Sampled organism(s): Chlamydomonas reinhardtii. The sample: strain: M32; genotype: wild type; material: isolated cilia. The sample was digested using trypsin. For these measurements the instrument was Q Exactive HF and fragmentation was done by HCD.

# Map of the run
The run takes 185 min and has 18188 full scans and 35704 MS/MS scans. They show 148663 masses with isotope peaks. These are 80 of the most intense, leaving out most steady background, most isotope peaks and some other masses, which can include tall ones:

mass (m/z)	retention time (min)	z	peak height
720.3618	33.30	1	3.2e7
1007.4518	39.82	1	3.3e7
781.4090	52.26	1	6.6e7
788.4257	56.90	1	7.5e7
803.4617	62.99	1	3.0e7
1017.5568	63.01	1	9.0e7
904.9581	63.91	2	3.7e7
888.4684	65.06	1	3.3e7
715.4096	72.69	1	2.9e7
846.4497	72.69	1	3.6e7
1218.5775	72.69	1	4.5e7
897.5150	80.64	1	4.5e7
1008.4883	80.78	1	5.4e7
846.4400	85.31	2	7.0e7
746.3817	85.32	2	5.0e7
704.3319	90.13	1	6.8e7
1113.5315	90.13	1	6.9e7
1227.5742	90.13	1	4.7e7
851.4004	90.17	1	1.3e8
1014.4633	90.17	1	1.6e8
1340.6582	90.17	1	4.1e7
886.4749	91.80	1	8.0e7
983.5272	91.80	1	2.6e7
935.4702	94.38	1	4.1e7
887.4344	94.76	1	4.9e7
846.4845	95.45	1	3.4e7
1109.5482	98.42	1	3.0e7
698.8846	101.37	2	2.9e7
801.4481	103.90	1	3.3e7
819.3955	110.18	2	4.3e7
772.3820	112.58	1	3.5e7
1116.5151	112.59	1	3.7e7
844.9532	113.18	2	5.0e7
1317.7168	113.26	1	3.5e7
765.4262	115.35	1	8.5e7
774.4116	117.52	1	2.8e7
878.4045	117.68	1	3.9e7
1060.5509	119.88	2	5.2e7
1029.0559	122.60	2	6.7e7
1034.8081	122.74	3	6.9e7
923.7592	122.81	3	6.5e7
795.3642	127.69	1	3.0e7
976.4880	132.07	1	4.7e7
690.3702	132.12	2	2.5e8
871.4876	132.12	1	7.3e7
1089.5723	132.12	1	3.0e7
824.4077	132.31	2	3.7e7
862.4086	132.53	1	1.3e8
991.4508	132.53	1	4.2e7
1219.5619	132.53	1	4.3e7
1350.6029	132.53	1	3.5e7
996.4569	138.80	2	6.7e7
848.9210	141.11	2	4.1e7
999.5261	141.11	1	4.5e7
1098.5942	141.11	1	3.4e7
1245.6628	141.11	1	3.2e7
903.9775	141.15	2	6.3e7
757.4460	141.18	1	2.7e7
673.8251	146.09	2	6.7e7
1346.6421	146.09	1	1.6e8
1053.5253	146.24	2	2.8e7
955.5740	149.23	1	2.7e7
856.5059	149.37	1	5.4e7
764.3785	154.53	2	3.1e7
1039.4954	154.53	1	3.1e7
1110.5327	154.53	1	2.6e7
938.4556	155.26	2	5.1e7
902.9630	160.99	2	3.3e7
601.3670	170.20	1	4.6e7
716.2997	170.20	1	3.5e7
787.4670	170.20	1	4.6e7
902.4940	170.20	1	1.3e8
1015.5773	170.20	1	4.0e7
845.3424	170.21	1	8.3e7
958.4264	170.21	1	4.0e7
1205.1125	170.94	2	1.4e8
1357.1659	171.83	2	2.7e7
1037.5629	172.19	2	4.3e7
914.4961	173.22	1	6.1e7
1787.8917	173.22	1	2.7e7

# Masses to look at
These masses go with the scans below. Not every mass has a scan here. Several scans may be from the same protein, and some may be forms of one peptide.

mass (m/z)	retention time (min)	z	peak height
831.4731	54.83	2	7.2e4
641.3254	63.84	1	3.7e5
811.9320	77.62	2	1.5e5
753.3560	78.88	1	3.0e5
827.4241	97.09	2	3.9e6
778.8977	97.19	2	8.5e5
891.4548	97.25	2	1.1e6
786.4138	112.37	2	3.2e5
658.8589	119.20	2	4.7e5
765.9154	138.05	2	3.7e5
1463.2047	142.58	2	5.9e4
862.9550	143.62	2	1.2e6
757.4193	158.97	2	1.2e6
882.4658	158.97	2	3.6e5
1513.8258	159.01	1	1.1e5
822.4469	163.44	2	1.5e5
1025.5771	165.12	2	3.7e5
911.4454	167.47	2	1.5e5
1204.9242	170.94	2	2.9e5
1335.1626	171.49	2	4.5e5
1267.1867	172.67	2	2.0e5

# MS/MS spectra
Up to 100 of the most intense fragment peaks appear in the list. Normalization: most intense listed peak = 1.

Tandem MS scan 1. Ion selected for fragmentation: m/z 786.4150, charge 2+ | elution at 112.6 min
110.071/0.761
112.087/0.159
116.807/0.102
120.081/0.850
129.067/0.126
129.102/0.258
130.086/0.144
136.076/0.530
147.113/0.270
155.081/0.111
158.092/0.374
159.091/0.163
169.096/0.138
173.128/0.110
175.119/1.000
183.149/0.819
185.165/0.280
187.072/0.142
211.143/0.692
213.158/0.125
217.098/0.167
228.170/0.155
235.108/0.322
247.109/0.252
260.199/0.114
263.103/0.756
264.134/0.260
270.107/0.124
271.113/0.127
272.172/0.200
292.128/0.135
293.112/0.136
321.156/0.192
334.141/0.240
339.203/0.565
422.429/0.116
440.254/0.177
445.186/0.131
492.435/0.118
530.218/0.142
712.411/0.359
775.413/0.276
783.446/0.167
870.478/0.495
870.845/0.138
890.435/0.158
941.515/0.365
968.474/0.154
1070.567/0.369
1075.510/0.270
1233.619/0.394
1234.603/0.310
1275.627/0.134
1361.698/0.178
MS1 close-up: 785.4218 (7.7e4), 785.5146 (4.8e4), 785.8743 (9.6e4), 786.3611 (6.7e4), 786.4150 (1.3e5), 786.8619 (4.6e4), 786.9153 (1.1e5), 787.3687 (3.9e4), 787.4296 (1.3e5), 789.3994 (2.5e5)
Annotation: 175.119 = y1+ +R, 712.411 = y8+, 783.446 = y9+ +A, 870.478 = y10+ +S, 941.515 = y11+ +A, 1070.567 = y12+ +E, 1233.619 = y13+ +Y, 211.143 = b2+ +PL, 339.203 = b3+ +Q, 158.092 = y1-NH3+, 183.149 = a2+, 129.067 = int. GA, 169.096 = int. AP, 264.134 = int. QY-CO, 292.128 = int. QY, 293.112 = int. YE, 112.087 = Imm-R-NH3, 136.076 = Imm-Y
Interpretation: PLQYEASAPALGGAAR 99%
Protein: Uncharacterized protein (CHLRE_07g350350v5, A8IU61)

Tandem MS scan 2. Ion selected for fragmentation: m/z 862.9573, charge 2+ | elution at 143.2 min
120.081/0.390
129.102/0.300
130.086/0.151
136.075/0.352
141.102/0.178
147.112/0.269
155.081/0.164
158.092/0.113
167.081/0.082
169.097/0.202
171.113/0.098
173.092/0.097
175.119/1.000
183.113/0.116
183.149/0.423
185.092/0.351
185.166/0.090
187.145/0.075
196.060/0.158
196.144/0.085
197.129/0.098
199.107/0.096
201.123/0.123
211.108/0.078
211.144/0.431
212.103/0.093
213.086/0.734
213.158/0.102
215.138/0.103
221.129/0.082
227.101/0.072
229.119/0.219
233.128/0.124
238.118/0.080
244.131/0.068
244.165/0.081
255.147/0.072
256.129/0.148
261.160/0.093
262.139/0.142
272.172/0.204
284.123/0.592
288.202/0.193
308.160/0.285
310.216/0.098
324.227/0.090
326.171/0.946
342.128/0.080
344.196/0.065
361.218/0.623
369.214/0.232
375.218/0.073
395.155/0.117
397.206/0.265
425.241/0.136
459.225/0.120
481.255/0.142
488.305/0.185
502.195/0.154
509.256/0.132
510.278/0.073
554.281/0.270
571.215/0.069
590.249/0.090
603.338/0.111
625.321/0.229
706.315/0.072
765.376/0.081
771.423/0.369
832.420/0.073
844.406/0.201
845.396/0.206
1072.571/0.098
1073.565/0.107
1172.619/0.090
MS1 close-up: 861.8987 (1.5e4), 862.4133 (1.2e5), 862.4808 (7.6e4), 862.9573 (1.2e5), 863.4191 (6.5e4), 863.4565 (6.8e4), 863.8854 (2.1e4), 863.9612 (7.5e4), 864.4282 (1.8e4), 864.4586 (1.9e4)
Annotation: 147.112 = y1+ +K, 262.139 = y2+ +D, 488.305 = y4+ +LL, 603.338 = y5+ +D, 771.423 = y7+ +PA, 213.086 = b2+ +DP, 326.171 = b3+ +L, 425.241 = b4+ +V, 554.281 = b5+ +E, 129.102 = y1-H2O+, 130.086 = y1-NH3+, 244.131 = y2-H2O+, 308.160 = b3-H2O+, 185.092 = a2+, 284.123 = int. PAD, 397.206 = int. PADL, 625.321 = int. PADLLD
Interpretation: DPLVEVATEPADLLDK 99%
Protein: Uncharacterized protein (CHLRE_02g142126v5, A8JDK1)

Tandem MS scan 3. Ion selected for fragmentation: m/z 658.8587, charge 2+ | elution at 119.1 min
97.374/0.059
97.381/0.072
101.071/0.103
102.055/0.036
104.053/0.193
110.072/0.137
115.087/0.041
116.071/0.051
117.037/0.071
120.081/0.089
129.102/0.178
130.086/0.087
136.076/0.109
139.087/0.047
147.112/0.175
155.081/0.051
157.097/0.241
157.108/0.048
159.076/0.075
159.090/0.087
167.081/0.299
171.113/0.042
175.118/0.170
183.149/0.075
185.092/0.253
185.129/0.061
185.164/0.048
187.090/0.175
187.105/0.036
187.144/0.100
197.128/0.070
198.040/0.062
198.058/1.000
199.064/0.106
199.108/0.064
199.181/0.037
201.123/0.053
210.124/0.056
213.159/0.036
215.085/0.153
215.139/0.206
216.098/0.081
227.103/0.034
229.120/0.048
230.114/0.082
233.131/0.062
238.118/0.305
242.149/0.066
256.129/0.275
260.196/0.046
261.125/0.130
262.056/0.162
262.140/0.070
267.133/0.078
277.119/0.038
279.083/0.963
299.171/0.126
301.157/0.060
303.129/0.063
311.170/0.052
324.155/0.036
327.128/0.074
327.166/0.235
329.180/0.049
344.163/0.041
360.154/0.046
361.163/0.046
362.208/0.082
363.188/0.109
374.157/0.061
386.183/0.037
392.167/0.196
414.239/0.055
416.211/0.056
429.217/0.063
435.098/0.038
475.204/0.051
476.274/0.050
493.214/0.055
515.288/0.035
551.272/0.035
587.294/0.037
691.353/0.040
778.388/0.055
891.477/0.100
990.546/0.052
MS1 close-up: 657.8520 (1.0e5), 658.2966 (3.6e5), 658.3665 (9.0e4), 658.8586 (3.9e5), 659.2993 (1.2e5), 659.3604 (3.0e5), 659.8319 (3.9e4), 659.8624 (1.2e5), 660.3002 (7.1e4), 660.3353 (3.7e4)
Annotation: 147.112 = y1+ +K, 262.140 = y2+ +D, 363.188 = y3+ +T, 476.274 = y4+ +L, 778.388 = y7+ +SSQ, 891.477 = y8+ +L, 990.546 = y9+ +V, 185.092 = b2+ +PS, 256.129 = b3+ +A, 327.166 = b4+ +A, 129.102 = y1-H2O+, 130.086 = y1-NH3+, 167.081 = b2-H2O+, 238.118 = b3-H2O+, 157.097 = a2+, 299.171 = a4+, 230.114 = int. SAA, 242.149 = int. AAV, 303.129 = int. SSQ, 311.170 = int. SQL-H2O, 329.180 = int. SQL, 416.211 = int. LSSQ, 101.071 = Imm-Q
Interpretation: PSAAVLSSQLTDK 99%
Protein: FAS1 domain-containing protein (CHLRE_12g492600v5, A8JDR9)

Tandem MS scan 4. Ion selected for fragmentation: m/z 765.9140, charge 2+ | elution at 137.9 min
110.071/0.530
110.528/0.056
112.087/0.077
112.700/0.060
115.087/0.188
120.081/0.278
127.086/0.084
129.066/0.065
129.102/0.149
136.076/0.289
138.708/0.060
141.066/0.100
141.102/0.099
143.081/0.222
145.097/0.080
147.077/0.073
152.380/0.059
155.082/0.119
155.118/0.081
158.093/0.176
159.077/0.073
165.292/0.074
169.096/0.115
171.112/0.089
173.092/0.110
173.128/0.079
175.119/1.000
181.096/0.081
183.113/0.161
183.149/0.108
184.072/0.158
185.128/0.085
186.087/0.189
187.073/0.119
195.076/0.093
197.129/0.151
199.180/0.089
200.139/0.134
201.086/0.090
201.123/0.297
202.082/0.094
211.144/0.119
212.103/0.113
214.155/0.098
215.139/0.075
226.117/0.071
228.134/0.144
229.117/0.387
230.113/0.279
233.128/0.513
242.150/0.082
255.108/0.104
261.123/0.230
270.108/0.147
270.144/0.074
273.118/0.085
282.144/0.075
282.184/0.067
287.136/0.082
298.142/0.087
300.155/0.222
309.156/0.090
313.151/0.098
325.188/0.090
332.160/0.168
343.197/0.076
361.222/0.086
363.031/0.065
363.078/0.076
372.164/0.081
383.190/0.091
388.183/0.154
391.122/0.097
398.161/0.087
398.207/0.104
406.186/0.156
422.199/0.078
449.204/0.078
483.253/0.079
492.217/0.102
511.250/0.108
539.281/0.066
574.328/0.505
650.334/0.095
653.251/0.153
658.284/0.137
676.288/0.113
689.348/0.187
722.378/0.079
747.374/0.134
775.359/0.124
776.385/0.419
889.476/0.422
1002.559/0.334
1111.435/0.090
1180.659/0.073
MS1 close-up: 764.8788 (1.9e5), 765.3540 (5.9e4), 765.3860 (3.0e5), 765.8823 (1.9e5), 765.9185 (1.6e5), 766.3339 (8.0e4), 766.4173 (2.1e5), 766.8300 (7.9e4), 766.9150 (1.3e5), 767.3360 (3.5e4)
Annotation: 175.119 = y1+ +R, 574.328 = y5+, 689.348 = y6+ +D, 776.385 = y7+ +S, 889.476 = y8+ +L, 1002.559 = y9+ +L, 229.117 = b2+ +LD, 300.155 = b3+ +A, 158.093 = y1-NH3+, 282.144 = b3-H2O+, 383.190 = b4-H2O+, 511.250 = b5-H2O+, 201.123 = a2+, 287.136 = int. TAN, 325.188 = int. TQL-H2O, 343.197 = int. TQL, 112.087 = Imm-R-NH3
Interpretation: LDATQLLSDTANLR 99%
Protein: FAS1 domain-containing protein (CHLRE_12g492600v5, A8JDR9)

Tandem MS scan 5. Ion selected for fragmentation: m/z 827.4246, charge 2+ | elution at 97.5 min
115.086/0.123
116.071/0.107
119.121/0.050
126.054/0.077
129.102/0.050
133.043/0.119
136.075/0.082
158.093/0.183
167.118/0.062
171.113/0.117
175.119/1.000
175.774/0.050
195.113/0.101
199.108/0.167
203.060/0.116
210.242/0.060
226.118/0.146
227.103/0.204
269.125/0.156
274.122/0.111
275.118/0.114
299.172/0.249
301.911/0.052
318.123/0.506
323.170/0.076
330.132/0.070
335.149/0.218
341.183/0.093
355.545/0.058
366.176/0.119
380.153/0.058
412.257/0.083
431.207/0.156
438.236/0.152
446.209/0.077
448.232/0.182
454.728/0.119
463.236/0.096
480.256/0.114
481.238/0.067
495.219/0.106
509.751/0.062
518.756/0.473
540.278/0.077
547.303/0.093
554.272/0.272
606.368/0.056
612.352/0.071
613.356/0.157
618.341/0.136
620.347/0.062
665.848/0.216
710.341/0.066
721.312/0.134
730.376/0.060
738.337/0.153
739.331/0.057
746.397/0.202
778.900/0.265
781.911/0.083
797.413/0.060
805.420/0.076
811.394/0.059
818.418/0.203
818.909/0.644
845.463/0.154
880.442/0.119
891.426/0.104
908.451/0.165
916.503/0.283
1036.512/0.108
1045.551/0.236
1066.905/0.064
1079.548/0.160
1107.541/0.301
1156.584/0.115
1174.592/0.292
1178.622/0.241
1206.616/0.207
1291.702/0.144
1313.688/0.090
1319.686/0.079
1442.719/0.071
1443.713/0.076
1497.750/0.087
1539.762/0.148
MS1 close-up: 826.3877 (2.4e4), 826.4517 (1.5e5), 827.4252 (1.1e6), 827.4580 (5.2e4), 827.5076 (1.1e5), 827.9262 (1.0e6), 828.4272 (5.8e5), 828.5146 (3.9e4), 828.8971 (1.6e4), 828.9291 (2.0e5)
Annotation: 175.119 = y1+ +R, 335.149 = y2+ +C(cam), 448.232 = y3+ +I, 547.303 = y4+ +V, 618.341 = y5+ +A, 746.397 = y6+ +Q, 845.463 = y7+ +V, 916.503 = y8+ +A, 1045.551 = y9+ +E, 1174.592 = y10+ +E, 665.848 = y11++ +R, 730.376 = y12++ +E, 778.900 = y13++ +P, 195.113 = b2+ +PP, 480.256 = b4+ +ER, 738.337 = b6+ +EE, 908.451 = b8+ +AV, 454.728 = b8++, 1036.512 = b9+ +Q, 518.756 = b9++, 1107.541 = b10+ +A, 554.272 = b10++, 1206.616 = b11+ +V, 1319.686 = b12+ +I, 158.093 = y1-NH3+, 318.123 = y2-NH3+, 431.207 = y3-NH3+, 1156.584 = y10-H2O+, 1442.719 = y12-NH3+, 1539.762 = y13-NH3+, 463.236 = b4-NH3+, 721.312 = b6-NH3+, 891.426 = b8-NH3+, 446.209 = b8-NH3++, 509.751 = b9-H2O++, 167.118 = a2+, 1079.548 = a10+, 1178.622 = a11+, 1291.702 = a12+, 818.418 = prec-H2O++, 818.909 = prec-NH3++, 171.113 = int. AV, 199.108 = int. PE-CO, 227.103 = int. PE, 274.122 = int. IC(cam), 299.172 = int. AVQ, 330.132 = int. EEA, 412.257 = int. QAVI, 133.043 = Imm-C(cam), 1443.713 = y12-NH3+ isotope
Interpretation: PPEREEAVQAVIC(cam)R 99%
Protein: Uncharacterized protein (CHLRE_02g142126v5, A8JDK1)

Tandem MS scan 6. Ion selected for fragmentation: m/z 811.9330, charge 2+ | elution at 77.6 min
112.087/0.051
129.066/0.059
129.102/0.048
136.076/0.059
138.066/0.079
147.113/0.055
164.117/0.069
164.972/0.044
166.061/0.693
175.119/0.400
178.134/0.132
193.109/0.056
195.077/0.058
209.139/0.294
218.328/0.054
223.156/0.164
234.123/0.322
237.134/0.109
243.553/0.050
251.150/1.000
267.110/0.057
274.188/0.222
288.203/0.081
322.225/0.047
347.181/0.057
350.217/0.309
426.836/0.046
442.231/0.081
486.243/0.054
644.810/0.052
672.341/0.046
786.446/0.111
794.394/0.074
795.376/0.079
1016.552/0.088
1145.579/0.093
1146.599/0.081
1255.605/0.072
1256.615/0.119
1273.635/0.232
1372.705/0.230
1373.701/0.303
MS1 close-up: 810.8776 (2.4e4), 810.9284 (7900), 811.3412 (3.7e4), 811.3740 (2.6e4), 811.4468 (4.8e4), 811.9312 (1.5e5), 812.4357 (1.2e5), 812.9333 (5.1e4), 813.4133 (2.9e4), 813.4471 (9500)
Annotation: 175.119 = y1+ +R, 274.188 = y2+ +V, 786.446 = y7+, 1145.579 = y10+ +ETE, 1273.635 = y11+ +Q, 1372.705 = y12+ +V, 251.150 = b2+ +IH, 350.217 = b3+ +V, 1256.615 = y11-NH3+, 223.156 = a2+, 322.225 = a3+, 209.139 = int. HV-CO, 237.134 = int. HV, 442.231 = int. EALQ, 112.087 = Imm-R-NH3, 1373.701 = y12+ isotope
Interpretation: IHVQETEALQAEVR 99%
Protein: Uncharacterized protein (CHLRE_07g317850v5, A8I6L8)

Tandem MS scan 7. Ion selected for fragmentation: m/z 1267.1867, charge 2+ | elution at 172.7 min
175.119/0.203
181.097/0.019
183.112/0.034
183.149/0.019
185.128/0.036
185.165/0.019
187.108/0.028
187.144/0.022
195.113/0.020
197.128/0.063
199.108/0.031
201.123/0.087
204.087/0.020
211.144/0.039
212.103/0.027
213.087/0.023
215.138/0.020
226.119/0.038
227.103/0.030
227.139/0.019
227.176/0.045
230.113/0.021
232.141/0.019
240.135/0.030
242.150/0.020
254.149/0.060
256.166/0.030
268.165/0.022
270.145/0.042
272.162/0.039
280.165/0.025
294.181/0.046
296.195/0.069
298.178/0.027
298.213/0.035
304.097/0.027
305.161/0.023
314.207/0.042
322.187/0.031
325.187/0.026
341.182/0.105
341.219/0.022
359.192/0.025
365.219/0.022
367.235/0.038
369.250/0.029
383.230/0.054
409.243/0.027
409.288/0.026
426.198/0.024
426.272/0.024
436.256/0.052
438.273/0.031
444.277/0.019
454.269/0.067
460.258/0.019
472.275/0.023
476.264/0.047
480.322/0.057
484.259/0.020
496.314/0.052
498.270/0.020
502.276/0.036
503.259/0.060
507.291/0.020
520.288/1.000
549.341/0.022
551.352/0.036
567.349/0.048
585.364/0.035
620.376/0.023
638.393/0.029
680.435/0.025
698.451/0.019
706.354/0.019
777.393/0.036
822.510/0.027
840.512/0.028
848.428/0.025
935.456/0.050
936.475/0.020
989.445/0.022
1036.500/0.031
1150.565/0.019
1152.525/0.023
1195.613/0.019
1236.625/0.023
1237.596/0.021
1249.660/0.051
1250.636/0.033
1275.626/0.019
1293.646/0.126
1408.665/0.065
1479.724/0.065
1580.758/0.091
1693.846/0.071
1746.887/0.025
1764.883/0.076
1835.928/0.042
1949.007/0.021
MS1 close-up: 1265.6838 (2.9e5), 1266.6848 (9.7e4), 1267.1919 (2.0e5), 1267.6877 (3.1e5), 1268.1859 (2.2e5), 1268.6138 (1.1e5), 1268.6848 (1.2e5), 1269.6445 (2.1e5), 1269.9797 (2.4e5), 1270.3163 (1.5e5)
Annotation: 175.119 = y1+ +R, 322.187 = y2+ +F, 520.288 = y4+ +PT, 706.354 = y6+ +AD, 777.393 = y7+ +A, 848.428 = y8+ +A, 935.456 = y9+ +S, 1036.500 = y10+ +T, 1236.625 = y12+ +SL, 1293.646 = y13+ +G, 1408.665 = y14+ +D, 1479.724 = y15+ +A, 1580.758 = y16+ +T, 1693.846 = y17+ +L, 1764.883 = y18+ +A, 1835.928 = y19+ +A, 1949.007 = y20+ +L, 272.162 = b3+ +ASL, 359.192 = b4+ +S, 472.275 = b5+ +I, 585.364 = b6+ +L, 698.451 = b7+ +L, 840.512 = b9+ +AA, 305.161 = y2-NH3+, 502.276 = y4-H2O+, 503.259 = y4-NH3+, 1275.626 = y13-H2O+, 1746.887 = y18-H2O+, 254.149 = b3-H2O+, 341.182 = b4-H2O+, 454.269 = b5-H2O+, 567.349 = b6-H2O+, 680.435 = b7-H2O+, 822.510 = b9-H2O+, 181.097 = int. PT-H2O, 183.112 = int. SL-H2O, 185.128 = int. LA, 187.144 = int. LT-CO, 197.128 = int. LT-H2O, 199.108 = int. PT, 201.123 = int. SL, 212.103 = int. SAA-H2O, 213.087 = int. DP, 215.138 = int. LT, 227.176 = int. IL, 230.113 = int. SAA, 256.166 = int. LAA, 296.195 = int. LSI-H2O, 298.213 = int. LLA, 314.207 = int. LSI, 369.250 = int. LLAA
Interpretation: ASLSILLAALTADGSLTSAAADPTFR 99%
Protein: FAS1 domain-containing protein (CHLRE_12g492600v5, A8JDR9)

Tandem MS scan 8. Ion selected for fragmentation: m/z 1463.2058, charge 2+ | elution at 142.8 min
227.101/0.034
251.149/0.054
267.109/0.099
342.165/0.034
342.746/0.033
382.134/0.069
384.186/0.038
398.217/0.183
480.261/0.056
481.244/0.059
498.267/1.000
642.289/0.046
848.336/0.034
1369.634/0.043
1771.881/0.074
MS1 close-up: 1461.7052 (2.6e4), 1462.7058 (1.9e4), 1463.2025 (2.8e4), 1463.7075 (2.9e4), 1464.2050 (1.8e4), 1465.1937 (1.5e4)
Annotation: 498.267 = y4+, 398.217 = b3+ +FLH, 642.289 = b5+ +ED, 384.186 = y3-NH3+, 480.261 = y4-H2O+, 481.244 = y4-NH3+, 227.101 = int. PE, 251.149 = int. LH, 267.109 = int. HE, 382.134 = int. HED
Interpretation: FLHEDKPEFINYIAFSC(cam)TVDPPER as its M+1 isotope 55%
Protein: Uncharacterized protein (CHLRE_02g142126v5, A8JDK1), if the peptide is right

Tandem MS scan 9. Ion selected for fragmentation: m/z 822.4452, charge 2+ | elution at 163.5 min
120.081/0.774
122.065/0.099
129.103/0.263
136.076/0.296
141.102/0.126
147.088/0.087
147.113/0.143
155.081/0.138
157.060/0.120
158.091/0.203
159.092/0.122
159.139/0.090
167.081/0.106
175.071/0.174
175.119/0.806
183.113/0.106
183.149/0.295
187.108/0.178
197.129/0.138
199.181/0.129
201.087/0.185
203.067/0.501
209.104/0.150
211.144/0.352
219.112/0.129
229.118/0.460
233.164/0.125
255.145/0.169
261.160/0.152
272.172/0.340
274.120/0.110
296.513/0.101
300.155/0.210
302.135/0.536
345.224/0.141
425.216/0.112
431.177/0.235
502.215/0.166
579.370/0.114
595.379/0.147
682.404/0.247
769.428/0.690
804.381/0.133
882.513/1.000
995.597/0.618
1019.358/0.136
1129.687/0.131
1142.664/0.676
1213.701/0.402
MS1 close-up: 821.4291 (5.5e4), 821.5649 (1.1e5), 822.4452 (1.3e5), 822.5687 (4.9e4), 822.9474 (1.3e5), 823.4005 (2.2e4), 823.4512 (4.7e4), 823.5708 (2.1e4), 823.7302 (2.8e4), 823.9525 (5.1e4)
Annotation: 175.119 = y1+ +R, 345.224 = y3+ +AV, 682.404 = y6+ +SLH, 769.428 = y7+ +S, 882.513 = y8+ +L, 995.597 = y9+ +L, 1142.664 = y10+ +F, 1213.701 = y11+ +A, 203.067 = b2+ +SD, 302.135 = b3+ +V, 431.177 = b4+ +E, 502.215 = b5+ +A, 158.091 = y1-NH3+, 175.071 = a2+, 201.087 = int. EA, 209.104 = int. HA, 219.112 = int. AF, 229.118 = int. VE, 233.164 = int. FL-CO, 261.160 = int. FL, 300.155 = int. VEA, 425.216 = int. SSLH, 120.081 = Imm-F
Interpretation: SDVEAFLLSSLHAVR 99%
Protein: Uncharacterized protein (CHLRE_07g317850v5, A8I6L8)

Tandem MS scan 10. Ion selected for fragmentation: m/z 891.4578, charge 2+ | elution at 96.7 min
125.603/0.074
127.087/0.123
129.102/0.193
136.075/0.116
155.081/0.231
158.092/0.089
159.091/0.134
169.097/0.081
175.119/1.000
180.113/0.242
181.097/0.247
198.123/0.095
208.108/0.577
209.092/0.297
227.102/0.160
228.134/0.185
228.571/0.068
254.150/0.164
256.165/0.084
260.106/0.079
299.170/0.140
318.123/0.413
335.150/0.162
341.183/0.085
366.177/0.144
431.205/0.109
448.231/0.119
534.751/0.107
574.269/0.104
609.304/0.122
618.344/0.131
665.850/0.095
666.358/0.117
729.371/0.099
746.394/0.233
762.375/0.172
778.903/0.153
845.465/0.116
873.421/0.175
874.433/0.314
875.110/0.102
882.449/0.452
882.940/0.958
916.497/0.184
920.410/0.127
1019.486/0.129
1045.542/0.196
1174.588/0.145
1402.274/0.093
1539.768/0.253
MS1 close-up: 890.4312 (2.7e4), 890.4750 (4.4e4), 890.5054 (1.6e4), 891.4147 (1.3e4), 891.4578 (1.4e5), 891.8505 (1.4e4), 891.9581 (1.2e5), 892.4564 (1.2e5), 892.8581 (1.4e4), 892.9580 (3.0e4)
Against scan 5, the neutral mass is about 128.07 Da heavier. The peaks in common include scan 5's y5+, y6+, y7+, y8+, y9+, y10+, y11++ and y13++.
Annotation: 175.119 = y1+ +R, 335.150 = y2+ +C(cam), 448.231 = y3+ +I, 618.344 = y5+ +AV, 746.394 = y6+ +Q, 845.465 = y7+ +V, 916.497 = y8+ +A, 1045.542 = y9+ +E, 1174.588 = y10+ +E, 665.850 = y11++ +R, 778.903 = y13++ +PE, 158.092 = y1-NH3+, 318.123 = y2-NH3+, 431.205 = y3-NH3+, 729.371 = y6-NH3+, 1539.768 = y13-NH3+, 208.108 = b2-H2O+, 209.092 = b2-NH3+, 920.410 = b8-NH3+, 1019.486 = b9-NH3+, 574.269 = b10-NH3++, 609.304 = b11-H2O++, 198.123 = a2+, 882.449 = prec-H2O++, 882.940 = prec-NH3++, 227.102 = int. PE, 228.134 = int. VQ, 299.170 = int. AVQ, 666.358 = y11++ isotope
Interpretation: QPPEREEAVQAVIC(cam)R 99%
Protein: Uncharacterized protein (CHLRE_02g142126v5, A8JDK1)

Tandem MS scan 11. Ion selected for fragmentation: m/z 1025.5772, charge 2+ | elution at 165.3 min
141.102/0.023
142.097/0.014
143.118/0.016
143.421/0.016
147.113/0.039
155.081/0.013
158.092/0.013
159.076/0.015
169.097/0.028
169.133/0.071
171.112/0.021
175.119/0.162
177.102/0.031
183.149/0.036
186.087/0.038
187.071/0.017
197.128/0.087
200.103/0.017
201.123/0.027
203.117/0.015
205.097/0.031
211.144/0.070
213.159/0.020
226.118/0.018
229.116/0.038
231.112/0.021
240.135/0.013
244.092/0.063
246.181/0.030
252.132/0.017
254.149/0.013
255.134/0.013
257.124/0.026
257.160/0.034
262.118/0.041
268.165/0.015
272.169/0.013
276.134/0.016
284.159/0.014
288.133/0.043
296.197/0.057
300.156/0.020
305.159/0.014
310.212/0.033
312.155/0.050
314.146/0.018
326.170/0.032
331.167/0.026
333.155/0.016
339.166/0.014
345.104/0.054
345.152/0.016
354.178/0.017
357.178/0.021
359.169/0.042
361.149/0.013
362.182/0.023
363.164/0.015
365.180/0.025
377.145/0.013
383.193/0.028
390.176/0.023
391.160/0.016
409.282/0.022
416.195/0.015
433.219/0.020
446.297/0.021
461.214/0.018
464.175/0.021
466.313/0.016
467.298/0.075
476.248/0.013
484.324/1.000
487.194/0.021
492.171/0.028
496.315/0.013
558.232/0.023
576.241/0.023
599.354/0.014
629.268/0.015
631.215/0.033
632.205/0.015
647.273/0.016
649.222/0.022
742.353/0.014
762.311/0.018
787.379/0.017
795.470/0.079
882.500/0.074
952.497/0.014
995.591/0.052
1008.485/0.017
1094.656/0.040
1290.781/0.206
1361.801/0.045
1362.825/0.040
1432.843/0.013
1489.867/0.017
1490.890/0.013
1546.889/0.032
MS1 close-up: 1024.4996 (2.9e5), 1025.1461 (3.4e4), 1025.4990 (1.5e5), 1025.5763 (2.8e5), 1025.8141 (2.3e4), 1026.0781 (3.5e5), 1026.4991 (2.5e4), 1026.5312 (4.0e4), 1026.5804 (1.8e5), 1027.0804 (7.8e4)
Annotation: 175.119 = y1+ +R, 484.324 = y4+ +PLV, 599.354 = y5+ +D, 795.470 = y7+ +PV, 882.500 = y8+ +S, 995.591 = y9+ +L, 1094.656 = y10+ +V, 1290.781 = y12+ +PV, 1361.801 = y13+ +A, 1432.843 = y14+ +A, 1489.867 = y15+ +G, 1546.889 = y16+ +G, 229.116 = b2+ +LD, 300.156 = b3+ +A, 357.178 = b4+ +G, 158.092 = y1-NH3+, 257.160 = y2-NH3+, 466.313 = y4-H2O+, 467.298 = y4-NH3+, 339.166 = b4-H2O+, 742.353 = b9-H2O+, 201.123 = a2+, 141.102 = int. AP-CO, 159.076 = int. DA-CO, 169.097 = int. AP, 169.133 = int. PV-CO, 177.102 = int. GF-CO, 183.149 = int. PL-CO, 186.087 = int. GGA, 187.071 = int. DA, 197.128 = int. PV, 200.103 = int. GAA, 205.097 = int. GF, 211.144 = int. PL, 213.159 = int. VL, 240.135 = int. AAP, 244.092 = int. DAG, 257.124 = int. GGAA, 262.118 = int. GFG, 268.165 = int. APV, 276.134 = int. AGF, 284.159 = int. SPV, 296.197 = int. PVV, 310.212 = int. PLV, 312.155 = int. PVD, 326.170 = int. DPL, 333.155 = int. AGFG, 391.160 = int. DAGF, 409.282 = int. PVVL, 496.315 = int. PVVLS
Interpretation: LDAGFGGAAPVVLSPVDPLVR 99%
Protein: Uncharacterized protein (CHLRE_07g350350v5, A8IU61)

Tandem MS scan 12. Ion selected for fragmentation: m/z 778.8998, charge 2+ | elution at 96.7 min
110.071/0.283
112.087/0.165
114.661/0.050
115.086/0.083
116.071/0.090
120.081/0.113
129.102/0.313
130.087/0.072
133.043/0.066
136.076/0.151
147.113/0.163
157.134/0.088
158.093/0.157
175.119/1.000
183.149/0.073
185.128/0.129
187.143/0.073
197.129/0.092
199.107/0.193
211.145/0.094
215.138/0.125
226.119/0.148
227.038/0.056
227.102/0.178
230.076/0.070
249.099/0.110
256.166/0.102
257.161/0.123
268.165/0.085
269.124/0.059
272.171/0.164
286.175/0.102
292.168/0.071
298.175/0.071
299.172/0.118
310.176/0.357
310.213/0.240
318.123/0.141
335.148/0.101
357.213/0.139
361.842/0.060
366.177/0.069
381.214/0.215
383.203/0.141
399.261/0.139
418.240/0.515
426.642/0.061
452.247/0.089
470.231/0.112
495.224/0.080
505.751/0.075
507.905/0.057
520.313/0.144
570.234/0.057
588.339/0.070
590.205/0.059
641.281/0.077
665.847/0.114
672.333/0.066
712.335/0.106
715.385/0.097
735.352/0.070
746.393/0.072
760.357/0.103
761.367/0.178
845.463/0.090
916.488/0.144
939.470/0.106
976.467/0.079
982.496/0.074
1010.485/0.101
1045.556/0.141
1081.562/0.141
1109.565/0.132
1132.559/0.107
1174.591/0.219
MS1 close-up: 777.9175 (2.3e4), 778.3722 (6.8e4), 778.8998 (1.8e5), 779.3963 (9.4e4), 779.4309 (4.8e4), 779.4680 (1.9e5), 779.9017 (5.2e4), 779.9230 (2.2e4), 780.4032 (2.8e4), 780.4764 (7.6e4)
Compared with scan 5, this peptide measures about 97.05 Da lighter. The peaks in common include that scan's y1+, y2+, y6+, y7+, y8+, y9+, y10+ and y11++. Moved by the same mass, divided by the ion's charge: that scan's b4+ to 383.203 (b3+ here), b6+ to 641.281 (b5+ here), b9+ to 939.470 (b8+ here), b9++ to 470.231 (b8++ here), b10+ to 1010.485 (b9+ here).
Annotation: 175.119 = y1+ +R, 335.148 = y2+ +C(cam), 746.393 = y6+, 845.463 = y7+ +V, 916.488 = y8+ +A, 1045.556 = y9+ +E, 1174.591 = y10+ +E, 665.847 = y11++ +R, 227.102 = b2+ +PE, 383.203 = b3+ +R, 641.281 = b5+ +EE, 712.335 = b6+ +A, 939.470 = b8+ +VQ, 470.231 = b8++, 1010.485 = b9+ +A, 505.751 = b9++, 1109.565 = b10+ +V, 158.093 = y1-NH3+, 318.123 = y2-NH3+, 366.177 = b3-NH3+, 495.224 = b4-NH3+, 199.107 = a2+, 982.496 = a9+, 1081.562 = a10+, 299.172 = int. AVQ, 112.087 = Imm-R-NH3, 133.043 = Imm-C(cam)
Interpretation: PEREEAVQAVIC(cam)R 99%
Protein: Uncharacterized protein (CHLRE_02g142126v5, A8JDK1)

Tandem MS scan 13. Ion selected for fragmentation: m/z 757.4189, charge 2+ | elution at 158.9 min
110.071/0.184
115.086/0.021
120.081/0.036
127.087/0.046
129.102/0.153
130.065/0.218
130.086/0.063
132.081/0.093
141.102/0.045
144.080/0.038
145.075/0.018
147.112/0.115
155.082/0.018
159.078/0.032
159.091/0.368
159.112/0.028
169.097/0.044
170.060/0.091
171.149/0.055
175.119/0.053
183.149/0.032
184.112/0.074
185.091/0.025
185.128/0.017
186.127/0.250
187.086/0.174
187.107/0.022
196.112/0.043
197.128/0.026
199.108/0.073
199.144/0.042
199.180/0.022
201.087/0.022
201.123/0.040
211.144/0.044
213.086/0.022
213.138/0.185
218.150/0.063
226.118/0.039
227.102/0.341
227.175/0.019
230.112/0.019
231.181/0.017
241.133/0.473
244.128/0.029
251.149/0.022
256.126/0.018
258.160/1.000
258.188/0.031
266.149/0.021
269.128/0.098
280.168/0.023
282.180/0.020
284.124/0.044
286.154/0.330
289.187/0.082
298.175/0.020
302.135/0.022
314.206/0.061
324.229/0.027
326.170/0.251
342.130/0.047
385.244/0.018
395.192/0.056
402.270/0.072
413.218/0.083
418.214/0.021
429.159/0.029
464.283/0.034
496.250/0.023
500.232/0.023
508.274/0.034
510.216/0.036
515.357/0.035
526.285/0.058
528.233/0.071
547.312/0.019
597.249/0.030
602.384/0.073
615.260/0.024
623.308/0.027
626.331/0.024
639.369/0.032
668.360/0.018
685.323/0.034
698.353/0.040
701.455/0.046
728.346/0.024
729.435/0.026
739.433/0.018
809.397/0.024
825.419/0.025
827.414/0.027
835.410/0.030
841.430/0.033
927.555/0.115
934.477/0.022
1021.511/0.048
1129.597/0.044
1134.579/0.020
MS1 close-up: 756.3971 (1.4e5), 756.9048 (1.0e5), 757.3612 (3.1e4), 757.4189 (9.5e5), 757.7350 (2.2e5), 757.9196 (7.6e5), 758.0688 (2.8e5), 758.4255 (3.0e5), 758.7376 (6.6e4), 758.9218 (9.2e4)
Annotation: 147.112 = y1+ +K, 218.150 = y2+ +A, 289.187 = y3+ +A, 402.270 = y4+ +L, 515.357 = y5+ +L, 602.384 = y6+ +S, 701.455 = y7+ +V, 927.555 = y9+ +PE, 464.283 = y9++, 1129.597 = y11+ +SD, 286.154 = b2+ +WV, 129.102 = y1-H2O+, 130.086 = y1-NH3+, 201.123 = y2-NH3+, 385.244 = y4-NH3+, 258.160 = a2+, 284.124 = int. VSD-H2O, 302.135 = int. VSD, 314.206 = int. SLL, 326.170 = int. PEV, 342.130 = int. DPE, 429.159 = int. SDPE, 526.285 = int. PEVSL, 639.369 = int. PEVSLL, 159.091 = Imm-W
Interpretation: WVVSDPEVSLLAAK 99%
Protein: Uncharacterized protein (CHLRE_02g142126v5, A8JDK1)

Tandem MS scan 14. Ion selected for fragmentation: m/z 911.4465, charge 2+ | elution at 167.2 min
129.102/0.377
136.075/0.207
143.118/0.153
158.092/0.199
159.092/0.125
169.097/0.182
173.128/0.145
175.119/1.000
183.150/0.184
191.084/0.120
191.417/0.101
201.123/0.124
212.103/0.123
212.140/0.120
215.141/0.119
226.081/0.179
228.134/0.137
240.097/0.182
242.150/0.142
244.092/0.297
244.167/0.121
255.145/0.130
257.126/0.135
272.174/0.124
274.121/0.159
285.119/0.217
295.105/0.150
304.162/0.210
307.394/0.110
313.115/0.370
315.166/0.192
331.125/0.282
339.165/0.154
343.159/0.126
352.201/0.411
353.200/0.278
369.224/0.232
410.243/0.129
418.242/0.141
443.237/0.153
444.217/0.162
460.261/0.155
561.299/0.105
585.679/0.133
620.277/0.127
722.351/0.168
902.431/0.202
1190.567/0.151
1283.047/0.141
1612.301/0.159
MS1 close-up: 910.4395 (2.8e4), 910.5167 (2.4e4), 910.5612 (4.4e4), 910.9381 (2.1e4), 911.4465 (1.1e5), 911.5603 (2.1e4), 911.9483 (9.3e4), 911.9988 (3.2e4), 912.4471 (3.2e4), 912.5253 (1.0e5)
Annotation: 175.119 = y1+ +R, 304.162 = y2+ +E, 460.261 = y3+ +R, 722.351 = y5+ +FD, 244.092 = b2+ +EN, 331.125 = b3+ +S, 444.217 = b4+ +L, 158.092 = y1-NH3+, 443.237 = y3-NH3+, 226.081 = b2-H2O+, 313.115 = b3-H2O+, 902.431 = prec-H2O++, 315.166 = int. NSL
Interpretation: ENSLQQVVSDFDRER 99%
Protein: Uncharacterized protein (CHLRE_07g317850v5, A8I6L8)

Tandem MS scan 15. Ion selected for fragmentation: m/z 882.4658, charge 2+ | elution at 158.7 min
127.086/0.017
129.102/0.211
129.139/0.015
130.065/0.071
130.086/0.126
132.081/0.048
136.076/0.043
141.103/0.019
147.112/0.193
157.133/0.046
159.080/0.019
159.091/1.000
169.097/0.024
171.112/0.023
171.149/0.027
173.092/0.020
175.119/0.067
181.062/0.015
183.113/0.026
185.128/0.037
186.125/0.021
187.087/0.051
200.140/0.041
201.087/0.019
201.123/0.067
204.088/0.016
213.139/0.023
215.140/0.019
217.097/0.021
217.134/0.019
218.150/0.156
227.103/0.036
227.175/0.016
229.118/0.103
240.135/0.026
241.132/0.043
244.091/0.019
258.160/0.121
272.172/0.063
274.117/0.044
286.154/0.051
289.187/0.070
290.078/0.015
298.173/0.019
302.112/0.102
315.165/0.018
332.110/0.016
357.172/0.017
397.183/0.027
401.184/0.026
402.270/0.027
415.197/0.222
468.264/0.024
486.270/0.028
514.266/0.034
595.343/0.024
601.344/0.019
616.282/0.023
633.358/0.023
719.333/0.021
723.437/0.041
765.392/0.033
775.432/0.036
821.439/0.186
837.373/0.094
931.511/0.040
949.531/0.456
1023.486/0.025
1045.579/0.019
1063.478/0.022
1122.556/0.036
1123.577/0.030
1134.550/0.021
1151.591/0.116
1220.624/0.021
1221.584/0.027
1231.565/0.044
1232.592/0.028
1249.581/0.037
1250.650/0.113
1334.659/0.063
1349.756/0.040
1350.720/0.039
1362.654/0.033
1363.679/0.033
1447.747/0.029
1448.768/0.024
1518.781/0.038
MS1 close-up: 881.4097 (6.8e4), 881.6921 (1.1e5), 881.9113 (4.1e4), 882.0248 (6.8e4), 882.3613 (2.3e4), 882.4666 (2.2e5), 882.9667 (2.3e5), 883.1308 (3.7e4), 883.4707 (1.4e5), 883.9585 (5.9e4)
Compared with scan 13, the neutral mass is about 250.09 Da heavier. The two peak together, so the shorter may have broken off the longer in the ion source. Recurring here: scan 13's y1+, y2+, y3+ and y4+.
Annotation: 147.112 = y1+ +K, 218.150 = y2+ +A, 289.187 = y3+ +A, 402.270 = y4+ +L, 949.531 = y9+, 1151.591 = y11+ +SD, 1250.650 = y12+ +V, 229.118 = b2+ +LD, 415.197 = b3+ +W, 514.266 = b4+ +V, 1063.478 = b9+, 1362.654 = b12+ +VSL, 129.102 = y1-H2O+, 130.086 = y1-NH3+, 200.140 = y2-H2O+, 1518.781 = y14-NH3+, 397.183 = b3-H2O+, 1231.565 = b11-H2O+, 201.123 = a2+, 486.270 = a4+, 1334.659 = a12+, 157.133 = int. LA-CO, 185.128 = int. LA, 227.175 = int. LL, 258.160 = int. WV-CO, 274.117 = int. DW-CO, 286.154 = int. WV, 302.112 = int. DW, 401.184 = int. DWV, 159.091 = Imm-W
Interpretation: LDWVVSDPEVSLLAAK with a sodium ion in place of a proton (+21.982 Da); the site is not settled 90%
Protein: Uncharacterized protein (CHLRE_02g142126v5, A8JDK1)

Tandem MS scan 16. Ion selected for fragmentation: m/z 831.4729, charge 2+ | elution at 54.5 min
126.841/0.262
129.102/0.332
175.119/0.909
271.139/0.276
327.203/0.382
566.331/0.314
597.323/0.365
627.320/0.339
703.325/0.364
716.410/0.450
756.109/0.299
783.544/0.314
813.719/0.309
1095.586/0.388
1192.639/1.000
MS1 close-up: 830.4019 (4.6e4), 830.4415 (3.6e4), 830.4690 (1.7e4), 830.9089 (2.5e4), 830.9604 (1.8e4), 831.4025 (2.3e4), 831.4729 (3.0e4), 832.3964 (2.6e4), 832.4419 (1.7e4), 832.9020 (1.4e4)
Annotation: 175.119 = y1+ +R, 627.320 = y6+, 1095.586 = y11+, 1192.639 = y12+ +P, 327.203 = b3+ +VVQ, 566.331 = b6+ +AAP, 271.139 = int. QAA
Interpretation: VVQAAPPSVGKPSGNPR as its M+1 isotope 80%
Protein: Uncharacterized protein (CHLRE_07g350350v5, A8IU61), if the peptide is right

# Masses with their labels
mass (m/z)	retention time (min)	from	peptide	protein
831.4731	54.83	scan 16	VVQAAPPSVGKPSGNPR as its M+1 isotope (uncertain)	Uncharacterized protein (A8IU61), if the peptide is right
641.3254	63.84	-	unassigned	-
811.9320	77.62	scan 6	IHVQETEALQAEVR	Uncharacterized protein (A8I6L8)
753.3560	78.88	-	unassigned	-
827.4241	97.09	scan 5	PPEREEAVQAVIC(cam)R	Uncharacterized protein (A8JDK1)
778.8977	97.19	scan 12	PEREEAVQAVIC(cam)R	Uncharacterized protein (A8JDK1)
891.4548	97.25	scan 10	QPPEREEAVQAVIC(cam)R	Uncharacterized protein (A8JDK1)
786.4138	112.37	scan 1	PLQYEASAPALGGAAR	Uncharacterized protein (A8IU61)
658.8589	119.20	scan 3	PSAAVLSSQLTDK	FAS1 domain-containing protein (A8JDR9)
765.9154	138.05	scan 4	LDATQLLSDTANLR	FAS1 domain-containing protein (A8JDR9)
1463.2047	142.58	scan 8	FLHEDKPEFINYIAFSC(cam)TVDPPER as its M+1 isotope (uncertain)	Uncharacterized protein (A8JDK1), if the peptide is right
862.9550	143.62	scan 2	DPLVEVATEPADLLDK	Uncharacterized protein (A8JDK1)
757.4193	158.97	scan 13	WVVSDPEVSLLAAK	Uncharacterized protein (A8JDK1)
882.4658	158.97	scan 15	LDWVVSDPEVSLLAAK plus a sodium ion in place of a proton (+21.982 Da), site not determined	Uncharacterized protein (A8JDK1)
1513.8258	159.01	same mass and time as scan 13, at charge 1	WVVSDPEVSLLAAK	Uncharacterized protein (A8JDK1)
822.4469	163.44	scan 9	SDVEAFLLSSLHAVR	Uncharacterized protein (A8I6L8)
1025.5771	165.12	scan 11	LDAGFGGAAPVVLSPVDPLVR	Uncharacterized protein (A8IU61)
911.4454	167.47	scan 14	ENSLQQVVSDFDRER	Uncharacterized protein (A8I6L8)
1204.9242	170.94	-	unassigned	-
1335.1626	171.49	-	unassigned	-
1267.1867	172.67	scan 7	ASLSILLAALTADGSLTSAAADPTFR	FAS1 domain-containing protein (A8JDR9)

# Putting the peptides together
- Scans 1 and 11: 2 peptides of Uncharacterized protein (CHLRE_07g350350v5, A8IU61). These scans cover residues 281-296 and 347-367 of its 1301 residues. Scan 16 may belong here too.
- Scans 2, 5, 10, 12, 13 and 15: 6 peptides of Uncharacterized protein (CHLRE_02g142126v5, A8JDK1). These scans cover residues 102-117, 128-142 and 187-202 of its 230 residues. Scan 8 may belong here too.
- Scans 3, 4 and 7: 3 peptides of FAS1 domain-containing protein (CHLRE_12g492600v5, A8JDR9). These scans cover residues 332-357, 377-390 and 399-411 of its 521 residues.
- Scans 6, 9 and 14: 3 peptides of Uncharacterized protein (CHLRE_07g317850v5, A8I6L8). These scans cover residues 221-234, 279-293 and 340-354 of its 446 residues.